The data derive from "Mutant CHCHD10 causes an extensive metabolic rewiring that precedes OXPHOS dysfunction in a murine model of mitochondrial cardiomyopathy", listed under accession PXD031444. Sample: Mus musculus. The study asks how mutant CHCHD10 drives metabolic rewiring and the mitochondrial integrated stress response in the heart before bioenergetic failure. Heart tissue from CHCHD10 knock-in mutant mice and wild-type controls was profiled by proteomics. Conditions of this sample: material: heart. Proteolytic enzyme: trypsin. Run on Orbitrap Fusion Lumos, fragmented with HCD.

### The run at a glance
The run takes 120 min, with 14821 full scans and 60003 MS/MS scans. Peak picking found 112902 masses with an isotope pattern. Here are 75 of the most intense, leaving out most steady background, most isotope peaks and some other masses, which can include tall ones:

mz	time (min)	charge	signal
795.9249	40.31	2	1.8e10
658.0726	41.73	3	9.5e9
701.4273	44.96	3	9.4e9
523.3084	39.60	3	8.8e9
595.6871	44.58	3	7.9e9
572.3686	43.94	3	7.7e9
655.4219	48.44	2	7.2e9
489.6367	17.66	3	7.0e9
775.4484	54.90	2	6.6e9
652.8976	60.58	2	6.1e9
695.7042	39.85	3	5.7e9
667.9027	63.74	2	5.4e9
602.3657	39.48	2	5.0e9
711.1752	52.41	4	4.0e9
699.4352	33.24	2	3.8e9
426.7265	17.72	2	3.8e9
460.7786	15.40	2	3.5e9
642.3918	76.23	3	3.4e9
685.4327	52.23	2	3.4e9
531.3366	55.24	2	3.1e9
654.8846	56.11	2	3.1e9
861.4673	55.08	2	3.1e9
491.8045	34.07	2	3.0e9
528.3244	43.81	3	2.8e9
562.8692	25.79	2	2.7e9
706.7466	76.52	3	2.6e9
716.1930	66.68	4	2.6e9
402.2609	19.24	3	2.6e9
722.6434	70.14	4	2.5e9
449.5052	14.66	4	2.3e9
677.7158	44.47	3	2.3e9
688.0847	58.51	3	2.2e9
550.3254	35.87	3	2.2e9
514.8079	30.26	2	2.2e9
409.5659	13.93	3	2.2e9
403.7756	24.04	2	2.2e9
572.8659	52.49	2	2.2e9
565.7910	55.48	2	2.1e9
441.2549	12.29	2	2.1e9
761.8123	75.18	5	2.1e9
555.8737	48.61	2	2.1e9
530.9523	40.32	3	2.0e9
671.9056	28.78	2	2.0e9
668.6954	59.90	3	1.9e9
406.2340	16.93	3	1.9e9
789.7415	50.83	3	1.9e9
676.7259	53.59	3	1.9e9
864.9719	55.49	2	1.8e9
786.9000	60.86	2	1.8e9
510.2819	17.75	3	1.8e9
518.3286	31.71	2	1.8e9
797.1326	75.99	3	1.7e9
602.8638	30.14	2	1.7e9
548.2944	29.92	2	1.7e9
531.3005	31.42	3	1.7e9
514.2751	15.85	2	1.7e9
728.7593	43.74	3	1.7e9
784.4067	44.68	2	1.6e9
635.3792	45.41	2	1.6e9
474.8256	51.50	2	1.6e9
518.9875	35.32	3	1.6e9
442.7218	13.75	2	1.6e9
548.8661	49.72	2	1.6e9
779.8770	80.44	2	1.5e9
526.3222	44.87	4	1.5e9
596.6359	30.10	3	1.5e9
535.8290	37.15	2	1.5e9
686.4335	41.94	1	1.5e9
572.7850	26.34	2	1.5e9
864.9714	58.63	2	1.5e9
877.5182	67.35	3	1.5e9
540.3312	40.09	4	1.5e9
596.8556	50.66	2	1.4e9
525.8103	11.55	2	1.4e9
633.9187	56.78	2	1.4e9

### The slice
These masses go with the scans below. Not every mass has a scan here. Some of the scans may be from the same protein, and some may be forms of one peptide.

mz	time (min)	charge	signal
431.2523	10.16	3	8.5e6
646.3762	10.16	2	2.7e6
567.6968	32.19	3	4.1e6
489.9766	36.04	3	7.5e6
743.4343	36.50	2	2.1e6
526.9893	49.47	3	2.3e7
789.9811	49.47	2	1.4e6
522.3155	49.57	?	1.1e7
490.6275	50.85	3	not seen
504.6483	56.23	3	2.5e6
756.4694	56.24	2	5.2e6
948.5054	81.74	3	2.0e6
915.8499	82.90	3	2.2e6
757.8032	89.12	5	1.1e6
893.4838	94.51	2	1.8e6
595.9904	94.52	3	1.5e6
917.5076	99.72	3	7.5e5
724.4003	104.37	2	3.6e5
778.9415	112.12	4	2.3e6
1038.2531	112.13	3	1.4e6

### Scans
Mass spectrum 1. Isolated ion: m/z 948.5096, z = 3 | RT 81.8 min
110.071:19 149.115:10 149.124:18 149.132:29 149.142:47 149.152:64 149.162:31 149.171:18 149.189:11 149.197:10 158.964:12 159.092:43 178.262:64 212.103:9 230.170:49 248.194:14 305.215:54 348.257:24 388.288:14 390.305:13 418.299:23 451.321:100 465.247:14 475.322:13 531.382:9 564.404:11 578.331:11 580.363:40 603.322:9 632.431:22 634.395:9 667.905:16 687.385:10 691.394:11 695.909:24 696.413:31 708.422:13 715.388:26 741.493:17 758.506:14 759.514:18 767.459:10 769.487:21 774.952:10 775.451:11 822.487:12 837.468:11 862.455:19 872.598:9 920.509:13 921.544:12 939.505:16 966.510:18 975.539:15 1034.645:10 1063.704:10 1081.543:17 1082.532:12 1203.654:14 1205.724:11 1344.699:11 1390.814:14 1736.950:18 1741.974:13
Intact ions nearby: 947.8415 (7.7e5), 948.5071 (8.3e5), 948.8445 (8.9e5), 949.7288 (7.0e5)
Top hit: (tmtpro)-LRQYLLNQGWWDEEQEK(tmtpro), high, 99%
From: 2-oxoisovalerate dehydrogenase subunit alpha, mitochondrial (Bckdha, P50136)
Peak annotations:
159.092 → Imm-W
305.215 → tag ion
390.305 → a1
418.299 → b1
451.321 → y1
580.363 → y2
691.394 → y3-NH3
695.909 → b9 2+
696.413 → b9 2+ 13C
708.422 → y3
837.468 → y4
939.505 → b12 2+
966.510 → y5
1081.543 → y6
1205.724 → b7
1390.814 → b9

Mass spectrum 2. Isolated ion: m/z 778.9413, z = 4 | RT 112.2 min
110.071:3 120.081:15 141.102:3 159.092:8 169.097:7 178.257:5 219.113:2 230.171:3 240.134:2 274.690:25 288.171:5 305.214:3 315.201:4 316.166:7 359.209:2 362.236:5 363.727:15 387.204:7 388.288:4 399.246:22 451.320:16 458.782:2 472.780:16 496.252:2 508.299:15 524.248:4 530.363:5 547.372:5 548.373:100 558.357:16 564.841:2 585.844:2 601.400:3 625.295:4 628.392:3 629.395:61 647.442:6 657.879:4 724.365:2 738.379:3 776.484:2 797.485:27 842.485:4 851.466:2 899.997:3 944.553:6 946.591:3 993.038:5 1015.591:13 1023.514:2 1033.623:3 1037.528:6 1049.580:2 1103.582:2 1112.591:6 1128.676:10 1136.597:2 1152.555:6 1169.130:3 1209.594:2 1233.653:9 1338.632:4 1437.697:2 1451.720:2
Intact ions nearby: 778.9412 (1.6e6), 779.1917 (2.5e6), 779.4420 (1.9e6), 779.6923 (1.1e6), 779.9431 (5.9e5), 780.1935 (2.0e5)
Top hit: (tmtpro)-GPVAPAFALWDGELLTHSGLEVPK(tmtpro), high, 99%
From: SPRY domain-containing protein 4 (Spryd4, Q91WK1)
Peak annotations:
110.071 → Imm-H
120.081 → Imm-F
141.102 → internal-AP-CO
159.092 → Imm-W
169.097 → internal-AP
219.113 → internal-AF
240.134 → internal-APA
274.690 → y2 2+
305.214 → tag ion
316.166 → internal-PAF
362.236 → b1
387.204 → internal-APAF
451.320 → y1
530.363 → a3
548.373 → y2
558.357 → b3
585.844 → y8 2+
601.400 → a4
629.395 → b4
647.442 → y3
776.484 → y4
797.485 → b6
842.485 → y13 2+
899.997 → y14 2+
944.553 → b7
946.591 → y6
993.038 → y15 2+
1015.591 → b8
1033.623 → y7
1049.580 → y16 2+
1103.582 → b19-H2O 2+
1112.591 → b19 2+
1128.676 → b9
1169.130 → b20 2+
1233.653 → b21 2+

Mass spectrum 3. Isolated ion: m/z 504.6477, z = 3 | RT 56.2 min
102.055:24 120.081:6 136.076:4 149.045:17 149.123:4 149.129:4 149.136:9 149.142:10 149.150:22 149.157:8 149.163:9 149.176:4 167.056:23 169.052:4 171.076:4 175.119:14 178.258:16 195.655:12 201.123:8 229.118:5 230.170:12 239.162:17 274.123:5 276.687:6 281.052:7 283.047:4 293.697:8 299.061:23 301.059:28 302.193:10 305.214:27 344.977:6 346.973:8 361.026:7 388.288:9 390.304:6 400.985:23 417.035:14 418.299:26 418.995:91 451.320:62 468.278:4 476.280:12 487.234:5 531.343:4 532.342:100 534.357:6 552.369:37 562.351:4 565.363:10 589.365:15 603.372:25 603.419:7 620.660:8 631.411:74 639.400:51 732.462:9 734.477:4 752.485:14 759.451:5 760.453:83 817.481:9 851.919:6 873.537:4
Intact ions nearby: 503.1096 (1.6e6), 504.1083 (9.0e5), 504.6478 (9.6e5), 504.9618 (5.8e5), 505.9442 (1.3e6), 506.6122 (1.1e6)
Top hit: (tmtpro)-INVELSTK(tmtpro), high, 99%
From: RNA-binding protein 14 (Rbm14, Q8C2Q3)
Peak annotations:
102.055 → Imm-E
201.123 → internal-LS
229.118 → internal-VE
276.687 → y2 2+
305.214 → tag ion
390.304 → a1
418.299 → b1
451.320 → y1
532.342 → b2
534.357 → y2-H2O
552.369 → y2
603.419 → a3
631.411 → b3
639.400 → y3
732.462 → a4
734.477 → y4-H2O
752.485 → y4
760.453 → b4
873.537 → b5

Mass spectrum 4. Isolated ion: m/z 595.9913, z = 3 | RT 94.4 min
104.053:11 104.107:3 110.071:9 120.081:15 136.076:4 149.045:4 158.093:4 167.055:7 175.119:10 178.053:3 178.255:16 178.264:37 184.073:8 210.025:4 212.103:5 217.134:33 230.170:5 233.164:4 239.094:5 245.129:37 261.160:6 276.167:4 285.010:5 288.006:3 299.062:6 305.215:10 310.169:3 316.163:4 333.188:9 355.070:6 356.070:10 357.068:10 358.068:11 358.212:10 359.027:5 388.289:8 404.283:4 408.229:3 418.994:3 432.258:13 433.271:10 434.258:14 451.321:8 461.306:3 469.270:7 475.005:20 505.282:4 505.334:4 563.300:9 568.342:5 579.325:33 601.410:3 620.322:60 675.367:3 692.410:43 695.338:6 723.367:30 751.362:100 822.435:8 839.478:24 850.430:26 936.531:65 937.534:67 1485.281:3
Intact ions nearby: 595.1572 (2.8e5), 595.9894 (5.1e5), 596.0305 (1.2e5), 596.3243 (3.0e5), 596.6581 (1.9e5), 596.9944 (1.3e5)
Top hit: (tmtpro)-EEGMVPFIFVGTR, high, 99%
From: FMR1 autosomal homolog 2 (Fxr2, A0A991EKZ2)
Peak annotations:
104.053 → Imm-M
120.081 → Imm-F
158.093 → y1-NH3
175.119 → y1
217.134 → internal-PF-CO
233.164 → internal-FI-CO
245.129 → internal-PF
261.160 → internal-FI
276.167 → y2
305.215 → tag ion
316.163 → y3-NH3
333.188 → y3
358.212 → internal-PFI
408.229 → internal-FIF
432.258 → y4
434.258 → b1
505.282 → internal-PFIF
563.300 → b2
579.325 → y5
620.322 → b3
692.410 → y6
723.367 → a4
751.362 → b4
822.435 → a5
839.478 → y7
850.430 → b5
936.531 → y8
937.534 → y8 13C

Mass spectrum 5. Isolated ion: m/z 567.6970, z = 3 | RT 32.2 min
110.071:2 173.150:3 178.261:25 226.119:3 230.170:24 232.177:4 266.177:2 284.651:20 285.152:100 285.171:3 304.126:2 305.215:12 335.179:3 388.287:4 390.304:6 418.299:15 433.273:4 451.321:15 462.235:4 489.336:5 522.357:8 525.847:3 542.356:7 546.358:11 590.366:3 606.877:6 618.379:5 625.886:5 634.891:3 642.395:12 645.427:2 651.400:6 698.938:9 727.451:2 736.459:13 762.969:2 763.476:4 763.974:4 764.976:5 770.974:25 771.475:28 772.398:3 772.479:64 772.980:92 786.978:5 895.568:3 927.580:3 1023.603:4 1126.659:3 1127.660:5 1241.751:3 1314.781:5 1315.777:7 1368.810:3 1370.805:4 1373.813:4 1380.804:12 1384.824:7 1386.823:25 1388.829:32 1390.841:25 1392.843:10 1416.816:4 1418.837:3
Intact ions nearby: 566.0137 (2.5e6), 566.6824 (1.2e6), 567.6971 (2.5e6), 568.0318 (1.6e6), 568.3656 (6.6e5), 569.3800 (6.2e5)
Top hit: (tmtpro)-LAEK(tmtpro)EAK(tmtpro), fairly high, 90%
From: Lysine--tRNA ligase (Kars1, Q99MN1)
Peak annotations:
305.215 → tag ion
390.304 → a1
418.299 → b1
451.321 → y1
489.336 → b2
522.357 → y2
525.847 → b4 2+
542.356 → y4 2+
590.366 → b5 2+
606.877 → y5 2+
618.379 → b3
625.886 → b6 2+
642.395 → y6 2+
651.400 → y3

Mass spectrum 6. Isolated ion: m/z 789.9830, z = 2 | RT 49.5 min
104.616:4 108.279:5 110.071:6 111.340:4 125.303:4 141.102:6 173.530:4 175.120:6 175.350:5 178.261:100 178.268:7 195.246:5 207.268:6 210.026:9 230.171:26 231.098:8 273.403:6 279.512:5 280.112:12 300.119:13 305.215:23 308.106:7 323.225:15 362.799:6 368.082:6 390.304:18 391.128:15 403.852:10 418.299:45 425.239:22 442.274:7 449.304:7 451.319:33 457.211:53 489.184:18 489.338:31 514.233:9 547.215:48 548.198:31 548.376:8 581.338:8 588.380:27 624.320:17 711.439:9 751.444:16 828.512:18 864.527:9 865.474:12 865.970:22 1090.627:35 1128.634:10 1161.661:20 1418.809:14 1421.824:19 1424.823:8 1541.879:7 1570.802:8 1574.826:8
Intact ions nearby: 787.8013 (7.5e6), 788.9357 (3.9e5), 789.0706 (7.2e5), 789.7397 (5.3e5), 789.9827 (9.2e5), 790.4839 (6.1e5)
Top hit: (tmtpro)-IAPELYHK(tmtpro), high, 99%
From: Lysine--tRNA ligase (Kars1, Q99MN1)
Peak annotations:
110.071 → Imm-H
305.215 → tag ion
390.304 → a1
418.299 → b1
451.319 → y1
489.338 → b2
581.338 → y7 2+
588.380 → y2
751.444 → y3
828.512 → b5
864.527 → y4
1090.627 → y6
1128.634 → b7
1161.661 → y7

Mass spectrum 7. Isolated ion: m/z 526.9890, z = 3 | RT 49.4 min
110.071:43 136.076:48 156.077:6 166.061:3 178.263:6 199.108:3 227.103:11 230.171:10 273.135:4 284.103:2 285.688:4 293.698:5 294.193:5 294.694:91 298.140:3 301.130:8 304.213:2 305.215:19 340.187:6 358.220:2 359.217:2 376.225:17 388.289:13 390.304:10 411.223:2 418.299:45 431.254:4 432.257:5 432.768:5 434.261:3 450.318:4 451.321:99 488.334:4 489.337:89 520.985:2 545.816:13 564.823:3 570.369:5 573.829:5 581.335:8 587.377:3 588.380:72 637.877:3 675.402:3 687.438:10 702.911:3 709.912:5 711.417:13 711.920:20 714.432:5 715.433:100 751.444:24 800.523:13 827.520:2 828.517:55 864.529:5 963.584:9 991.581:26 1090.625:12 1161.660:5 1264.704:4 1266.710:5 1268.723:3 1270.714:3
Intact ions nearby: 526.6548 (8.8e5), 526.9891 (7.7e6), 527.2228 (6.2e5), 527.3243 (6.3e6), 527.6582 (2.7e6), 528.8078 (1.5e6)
The same neutral mass as scan 6, in a different charge state and at about the same time. Shared peaks include scan 6's b5, y1, y2, y3, y4, y6, y7 and y7 2+.
Top hit: (tmtpro)-IAPELYHK(tmtpro), high, 99%
From: Lysine--tRNA ligase (Kars1, Q99MN1)
Peak annotations:
110.071 → Imm-H
136.076 → Imm-Y
199.108 → internal-PE-CO
227.103 → internal-PE
273.135 → internal-YH-CO
294.694 → y2 2+
298.140 → internal-APE
301.130 → internal-YH
305.215 → tag ion
340.187 → internal-PEL
376.225 → y3 2+
390.304 → a1
411.223 → internal-APEL
418.299 → b1
432.768 → y4 2+
451.321 → y1
489.337 → b2
520.985 → prec-H2O 3+
545.816 → y6 2+
564.823 → b7 2+
570.369 → y2-H2O
581.335 → y7 2+
588.380 → y2
687.438 → a4
715.433 → b4
751.444 → y3
800.523 → a5
828.517 → b5
864.529 → y4
963.584 → a6
991.581 → b6
1090.625 → y6
1161.660 → y7

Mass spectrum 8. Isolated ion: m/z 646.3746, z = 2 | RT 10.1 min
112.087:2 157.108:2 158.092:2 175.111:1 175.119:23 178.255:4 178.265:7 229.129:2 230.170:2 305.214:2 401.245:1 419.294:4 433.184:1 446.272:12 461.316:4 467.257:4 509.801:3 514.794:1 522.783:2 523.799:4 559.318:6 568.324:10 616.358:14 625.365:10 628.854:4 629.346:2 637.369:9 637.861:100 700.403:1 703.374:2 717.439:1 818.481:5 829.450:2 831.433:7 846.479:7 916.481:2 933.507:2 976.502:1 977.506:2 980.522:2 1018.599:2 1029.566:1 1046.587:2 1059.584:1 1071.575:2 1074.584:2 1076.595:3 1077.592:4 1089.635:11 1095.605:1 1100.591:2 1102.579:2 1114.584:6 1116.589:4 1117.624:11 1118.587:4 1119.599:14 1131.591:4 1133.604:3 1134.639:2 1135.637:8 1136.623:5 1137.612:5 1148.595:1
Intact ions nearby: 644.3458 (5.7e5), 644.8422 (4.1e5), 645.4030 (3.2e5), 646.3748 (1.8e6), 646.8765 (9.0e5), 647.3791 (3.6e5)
Top hit: (tmtpro)-RQQESLAR, high, 99%
From: 2-oxoisovalerate dehydrogenase subunit alpha, mitochondrial (Bckdha, P50136)
Peak annotations:
112.087 → Imm-R-NH3
157.108 → y1-H2O
158.092 → y1-NH3
175.119 → y1
229.129 → y2-NH3
305.214 → tag ion
446.272 → y4
461.316 → b1
467.257 → b5 2+
514.794 → b6-H2O 2+
523.799 → b6 2+
559.318 → b7 2+
637.369 → prec-H2O 2+
637.861 → prec-NH3 2+
700.403 → b3-NH3
703.374 → y6
717.439 → b3
818.481 → a4
829.450 → b4-NH3
831.433 → y7
846.479 → b4
916.481 → b5-NH3
933.507 → b5
1018.599 → a6
1029.566 → b6-NH3
1046.587 → b6
1089.635 → a7
1117.624 → b7

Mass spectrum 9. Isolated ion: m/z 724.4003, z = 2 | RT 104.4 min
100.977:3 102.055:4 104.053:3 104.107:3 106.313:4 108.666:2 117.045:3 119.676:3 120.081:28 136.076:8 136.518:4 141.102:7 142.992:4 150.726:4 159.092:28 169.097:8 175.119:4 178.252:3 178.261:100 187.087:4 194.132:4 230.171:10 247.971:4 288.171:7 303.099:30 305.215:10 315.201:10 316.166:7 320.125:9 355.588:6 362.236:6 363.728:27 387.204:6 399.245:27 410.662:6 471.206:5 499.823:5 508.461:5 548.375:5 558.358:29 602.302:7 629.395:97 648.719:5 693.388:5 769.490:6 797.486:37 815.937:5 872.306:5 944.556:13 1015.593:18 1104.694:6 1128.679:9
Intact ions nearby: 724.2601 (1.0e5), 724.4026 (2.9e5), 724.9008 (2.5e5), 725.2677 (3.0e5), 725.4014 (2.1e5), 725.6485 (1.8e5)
Compared with scan 2, the neutral mass is about 1664.95 Da lighter. Recurring here: scan 2's b1, b3, b4, b6, b7, b8 and b9.
Top hit: (tmtpro)-GPVAPAFALWD, high, 99%
From: SPRY domain-containing protein 4 (Spryd4, Q91WK1)
Peak annotations:
120.081 → Imm-F
141.102 → internal-AP-CO
159.092 → Imm-W
169.097 → internal-AP
305.215 → tag ion
316.166 → internal-PAF
320.125 → y2
362.236 → b1
387.204 → internal-APAF
558.358 → b3
629.395 → b4
769.490 → a6
797.486 → b6
944.556 → b7
1015.593 → b8
1128.679 → b9

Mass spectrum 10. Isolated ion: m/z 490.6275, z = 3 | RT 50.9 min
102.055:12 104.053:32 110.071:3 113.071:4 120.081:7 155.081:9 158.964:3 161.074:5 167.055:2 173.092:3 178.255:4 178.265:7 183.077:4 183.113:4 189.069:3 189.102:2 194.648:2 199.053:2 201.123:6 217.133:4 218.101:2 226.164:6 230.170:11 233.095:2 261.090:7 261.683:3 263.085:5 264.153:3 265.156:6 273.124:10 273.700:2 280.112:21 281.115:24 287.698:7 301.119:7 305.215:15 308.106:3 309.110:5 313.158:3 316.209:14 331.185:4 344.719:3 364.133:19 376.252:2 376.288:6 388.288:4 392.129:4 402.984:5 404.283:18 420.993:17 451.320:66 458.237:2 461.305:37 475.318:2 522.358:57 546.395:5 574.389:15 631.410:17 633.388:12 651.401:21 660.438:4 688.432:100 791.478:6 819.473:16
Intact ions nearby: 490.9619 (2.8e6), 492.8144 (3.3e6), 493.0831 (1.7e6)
Top hit: (tmtpro)-VGLGGMEAK(tmtpro), high, 99%
From: Delta-1-pyrroline-5-carboxylate synthase (Aldh18a1, Q9Z110)
Peak annotations:
102.055 → Imm-E
104.053 → Imm-M
161.074 → internal-GM-CO
189.069 → internal-GM
226.164 → y1 2+
233.095 → internal-ME-CO
261.090 → internal-ME
261.683 → y2 2+
305.215 → tag ion
376.288 → a1
404.283 → b1
451.320 → y1
461.305 → b2
522.358 → y2
546.395 → a3
574.389 → b3
631.410 → b4
633.388 → y3-H2O
651.401 → y3
660.438 → a5
688.432 → b5
791.478 → a6
819.473 → b6

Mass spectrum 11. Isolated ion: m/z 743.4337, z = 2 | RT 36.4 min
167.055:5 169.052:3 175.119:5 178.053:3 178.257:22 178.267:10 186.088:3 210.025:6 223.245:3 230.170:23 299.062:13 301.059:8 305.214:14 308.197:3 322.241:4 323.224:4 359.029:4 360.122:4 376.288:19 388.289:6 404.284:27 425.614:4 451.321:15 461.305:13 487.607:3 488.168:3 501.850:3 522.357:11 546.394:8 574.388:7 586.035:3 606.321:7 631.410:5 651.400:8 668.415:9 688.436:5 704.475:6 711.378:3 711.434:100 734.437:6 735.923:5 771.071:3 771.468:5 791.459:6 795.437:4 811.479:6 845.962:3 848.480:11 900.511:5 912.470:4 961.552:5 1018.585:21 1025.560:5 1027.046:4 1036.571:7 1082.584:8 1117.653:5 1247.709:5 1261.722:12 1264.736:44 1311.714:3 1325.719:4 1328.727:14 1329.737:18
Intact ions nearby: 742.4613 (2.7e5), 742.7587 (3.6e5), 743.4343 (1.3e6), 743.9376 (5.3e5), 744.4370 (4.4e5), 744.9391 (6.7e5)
Relative to scan 10, this peptide measures about 15.99 Da heavier. Shared peaks include that scan's b1, b2, b3, b4, b5, y1, y2 and y3.
Top hit: (tmtpro)-VGLGGM(ox)EAK(tmtpro), high, 99%
From: Delta-1-pyrroline-5-carboxylate synthase (Aldh18a1, Q9Z110)
Peak annotations:
305.214 → tag ion
376.288 → a1
404.284 → b1
451.321 → y1
461.305 → b2
522.357 → y2
546.394 → a3
574.388 → b3
631.410 → b4
651.400 → y3
688.436 → b5
711.434 → prec-CH4SO 2+
734.437 → y4-CH4SO
771.468 → b6-CH4SO
791.459 → y5-CH4SO
848.480 → y6-CH4SO
900.511 → b7-CH4SO
912.470 → y6
1018.585 → y8-CH4SO
1025.560 → y7
1082.584 → y8

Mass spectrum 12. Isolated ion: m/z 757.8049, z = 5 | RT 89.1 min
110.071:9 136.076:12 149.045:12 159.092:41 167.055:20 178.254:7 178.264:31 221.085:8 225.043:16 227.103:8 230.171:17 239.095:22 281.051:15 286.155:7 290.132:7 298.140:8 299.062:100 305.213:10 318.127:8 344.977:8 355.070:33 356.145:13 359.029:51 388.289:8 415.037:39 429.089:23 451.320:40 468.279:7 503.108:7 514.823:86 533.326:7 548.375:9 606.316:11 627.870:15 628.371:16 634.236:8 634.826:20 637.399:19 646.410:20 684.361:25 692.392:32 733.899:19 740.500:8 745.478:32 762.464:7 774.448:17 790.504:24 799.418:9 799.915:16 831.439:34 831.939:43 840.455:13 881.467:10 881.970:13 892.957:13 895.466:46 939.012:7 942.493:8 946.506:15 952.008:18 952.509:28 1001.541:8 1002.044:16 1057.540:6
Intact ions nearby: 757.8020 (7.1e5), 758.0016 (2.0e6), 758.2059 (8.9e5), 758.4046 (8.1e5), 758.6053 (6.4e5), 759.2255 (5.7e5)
Top hit: (tmtpro)-YQK(tmtpro)PEEYDQLVWMVVGHQGDHWK(tmtpro), high, 99%
From: Neuropilin-1 (Nrp1, P97333)
Peak annotations:
110.071 → Imm-H
136.076 → Imm-Y
159.092 → Imm-W
305.213 → tag ion
356.145 → internal-PEE
451.320 → y1
468.279 → b1
514.823 → b3 2+
606.316 → y7 2+
627.870 → b5 2+
628.371 → b5 2+ 13C
634.236 → internal-PEEYD
634.826 → y8 2+
637.399 → y2
684.361 → y9 2+
692.392 → b6 2+
733.899 → y10 2+
799.418 → y11 2+
799.915 → y11 2+ 13C
831.439 → b8 2+
831.939 → b8 2+ 13C
895.466 → b9 2+
946.506 → y5
952.008 → b10 2+
952.509 → b10 2+ 13C
1001.541 → b11 2+
1002.044 → b11 2+ 13C
1057.540 → y6-NH3

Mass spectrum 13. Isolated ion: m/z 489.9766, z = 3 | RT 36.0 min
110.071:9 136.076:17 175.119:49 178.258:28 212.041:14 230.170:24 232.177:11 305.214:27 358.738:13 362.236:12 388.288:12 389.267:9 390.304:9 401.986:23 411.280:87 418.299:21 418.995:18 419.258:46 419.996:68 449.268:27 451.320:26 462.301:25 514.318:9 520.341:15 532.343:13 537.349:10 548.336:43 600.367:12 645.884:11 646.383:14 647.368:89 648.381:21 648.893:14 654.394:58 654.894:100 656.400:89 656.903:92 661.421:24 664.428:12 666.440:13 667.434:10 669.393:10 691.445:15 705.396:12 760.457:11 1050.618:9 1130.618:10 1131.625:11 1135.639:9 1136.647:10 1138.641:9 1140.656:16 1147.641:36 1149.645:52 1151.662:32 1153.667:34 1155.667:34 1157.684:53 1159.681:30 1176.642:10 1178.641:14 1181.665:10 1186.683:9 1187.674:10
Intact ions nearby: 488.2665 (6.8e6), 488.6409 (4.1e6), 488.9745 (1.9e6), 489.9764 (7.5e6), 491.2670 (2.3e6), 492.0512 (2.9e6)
Top hit: (tmtpro)-NLDLTK(tmtpro)R, low, 60%
From: Rho guanine nucleotide exchange factor 12 (Arhgef12, Q8R4H2), if the peptide is right
Peak annotations:
175.119 → y1
305.214 → tag ion
411.280 → y4 2+
419.258 → b1
532.343 → b2
647.368 → b3
691.445 → y3-NH3
760.457 → b4

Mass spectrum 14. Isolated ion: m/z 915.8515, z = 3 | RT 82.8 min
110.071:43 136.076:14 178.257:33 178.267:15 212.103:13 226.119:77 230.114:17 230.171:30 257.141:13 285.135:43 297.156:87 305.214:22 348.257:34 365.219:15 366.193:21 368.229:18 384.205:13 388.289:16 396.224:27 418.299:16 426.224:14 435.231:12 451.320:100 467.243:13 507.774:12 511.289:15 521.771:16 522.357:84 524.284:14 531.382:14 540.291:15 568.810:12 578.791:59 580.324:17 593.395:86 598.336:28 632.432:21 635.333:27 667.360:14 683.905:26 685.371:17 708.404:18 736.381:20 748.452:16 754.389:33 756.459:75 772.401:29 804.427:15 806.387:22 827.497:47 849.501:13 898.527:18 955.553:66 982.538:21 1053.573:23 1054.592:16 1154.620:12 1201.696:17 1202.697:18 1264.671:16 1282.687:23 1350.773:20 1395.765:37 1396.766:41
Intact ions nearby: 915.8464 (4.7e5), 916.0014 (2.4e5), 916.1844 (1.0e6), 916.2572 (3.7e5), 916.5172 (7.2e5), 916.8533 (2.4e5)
Top hit: HFVTISSPLATQIPQAVGAAYAAK(tmtpro), high, 99%
From: 2-oxoisovalerate dehydrogenase subunit alpha, mitochondrial (Bckdha, P50136)
Peak annotations:
110.071 → Imm-H
136.076 → Imm-Y
212.103 → internal-TQ-H2O
226.119 → internal-PQ
230.114 → internal-TQ
257.141 → a2
285.135 → b2
297.156 → internal-PQA
305.214 → tag ion
366.193 → b3-H2O
384.205 → b3
396.224 → internal-PQAV
426.224 → b8-H2O 2+
435.231 → b8 2+
451.320 → y1
467.243 → b4-H2O
511.289 → internal-PLATQ
522.357 → y2
524.284 → internal-PQAVGA
568.810 → b11-H2O 2+
580.324 → b5-H2O
593.395 → y3
598.336 → b5
667.360 → b6-H2O
685.371 → b6
754.389 → b7-H2O
756.459 → y4
772.401 → b7
827.497 → y5
898.527 → y6
955.553 → y7
982.538 → b9
1053.573 → b10
1154.620 → b11
1264.671 → b12-H2O
1282.687 → b12
1350.773 → y11
1395.765 → b13
1396.766 → b13 13C

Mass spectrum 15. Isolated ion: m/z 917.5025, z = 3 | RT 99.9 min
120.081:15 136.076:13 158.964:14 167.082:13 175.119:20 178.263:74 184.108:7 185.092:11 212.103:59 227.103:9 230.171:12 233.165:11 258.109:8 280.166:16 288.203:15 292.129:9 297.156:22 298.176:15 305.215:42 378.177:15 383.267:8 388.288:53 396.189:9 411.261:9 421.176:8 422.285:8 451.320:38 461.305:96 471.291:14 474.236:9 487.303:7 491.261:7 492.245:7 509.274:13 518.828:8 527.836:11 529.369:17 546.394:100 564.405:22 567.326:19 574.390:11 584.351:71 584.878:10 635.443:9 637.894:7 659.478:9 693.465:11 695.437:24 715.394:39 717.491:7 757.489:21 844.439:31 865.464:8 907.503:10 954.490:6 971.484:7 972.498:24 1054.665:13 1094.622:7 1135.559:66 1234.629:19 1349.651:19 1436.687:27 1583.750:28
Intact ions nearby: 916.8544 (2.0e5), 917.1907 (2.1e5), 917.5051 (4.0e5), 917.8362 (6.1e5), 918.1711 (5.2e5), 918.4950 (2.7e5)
Top hit: LK(tmtpro)PNPSLLFSDVYQEMPAQLR, high, 99%
From: 2-oxoisovalerate dehydrogenase subunit alpha, mitochondrial (Bckdha, P50136)
Peak annotations:
120.081 → Imm-F
136.076 → Imm-Y
167.082 → internal-PS-H2O
175.119 → y1
184.108 → internal-PN-CO
185.092 → internal-PS
212.103 → internal-PN
258.109 → internal-QE
280.166 → internal-PSL-H2O
288.203 → y2
292.129 → internal-YQ
297.156 → internal-PAQ
298.176 → internal-PSL
305.215 → tag ion
396.189 → internal-PNPS
411.261 → internal-PSLL
421.176 → internal-YQE
471.291 → b6 2+
487.303 → y4
509.274 → internal-PNPSL
518.828 → b7-H2O 2+
527.836 → b7 2+
529.369 → b2-NH3
546.394 → b2
567.326 → y5-NH3
584.351 → y5
715.394 → y6
757.489 → b4
844.439 → y7
954.490 → y8-H2O
972.498 → y8
1054.665 → b7
1135.559 → y9
1234.629 → y10
1349.651 → y11
1436.687 → y12
1583.750 → y13

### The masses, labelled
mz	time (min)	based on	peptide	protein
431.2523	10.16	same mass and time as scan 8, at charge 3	(tmtpro)-RQQESLAR	Bckdha
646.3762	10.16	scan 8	(tmtpro)-RQQESLAR	Bckdha
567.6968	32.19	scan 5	(tmtpro)-LAEK(tmtpro)EAK(tmtpro)	Kars1
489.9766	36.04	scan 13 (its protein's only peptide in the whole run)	(tmtpro)-NLDLTK(tmtpro)R (uncertain)	Arhgef12, if the peptide is right (rests on one peptide)
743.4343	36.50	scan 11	(tmtpro)-VGLGGM(ox)EAK(tmtpro)	Aldh18a1
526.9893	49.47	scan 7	(tmtpro)-IAPELYHK(tmtpro)	Kars1
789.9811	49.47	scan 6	(tmtpro)-IAPELYHK(tmtpro)	Kars1
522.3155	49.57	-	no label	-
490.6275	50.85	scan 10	(tmtpro)-VGLGGMEAK(tmtpro)	Aldh18a1
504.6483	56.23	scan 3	(tmtpro)-INVELSTK(tmtpro)	Rbm14
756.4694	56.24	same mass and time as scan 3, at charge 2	(tmtpro)-INVELSTK(tmtpro)	Rbm14
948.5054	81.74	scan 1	(tmtpro)-LRQYLLNQGWWDEEQEK(tmtpro)	Bckdha
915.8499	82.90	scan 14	HFVTISSPLATQIPQAVGAAYAAK(tmtpro)	Bckdha
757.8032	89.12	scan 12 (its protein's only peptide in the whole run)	(tmtpro)-YQK(tmtpro)PEEYDQLVWMVVGHQGDHWK(tmtpro)	Nrp1 (rests on one peptide)
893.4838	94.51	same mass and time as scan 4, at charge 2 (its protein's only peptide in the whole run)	(tmtpro)-EEGMVPFIFVGTR	Fxr2 (rests on one peptide)
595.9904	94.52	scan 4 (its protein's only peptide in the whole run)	(tmtpro)-EEGMVPFIFVGTR	Fxr2 (rests on one peptide)
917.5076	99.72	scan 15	LK(tmtpro)PNPSLLFSDVYQEMPAQLR	Bckdha
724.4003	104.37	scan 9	(tmtpro)-GPVAPAFALWD	Spryd4
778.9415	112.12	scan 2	(tmtpro)-GPVAPAFALWDGELLTHSGLEVPK(tmtpro)	Spryd4
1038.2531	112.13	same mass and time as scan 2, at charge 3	(tmtpro)-GPVAPAFALWDGELLTHSGLEVPK(tmtpro)	Spryd4

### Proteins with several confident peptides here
- Scans 1, 8, 14 and 15: 4 peptides of 2-oxoisovalerate dehydrogenase subunit alpha, mitochondrial (Bckdha, P50136). These scans cover residues 198-221, 361-377 and 398-426 of its 442 residues.
- Scans 2 and 9: 2 peptides of SPRY domain-containing protein 4 (Spryd4, Q91WK1). These scans cover residues 182-205 of its 207 residues.
- Scans 5, 6 and 7: 2 peptides of Lysine--tRNA ligase (Kars1, Q99MN1). These scans cover residues 32-38 and 296-303 of its 595 residues.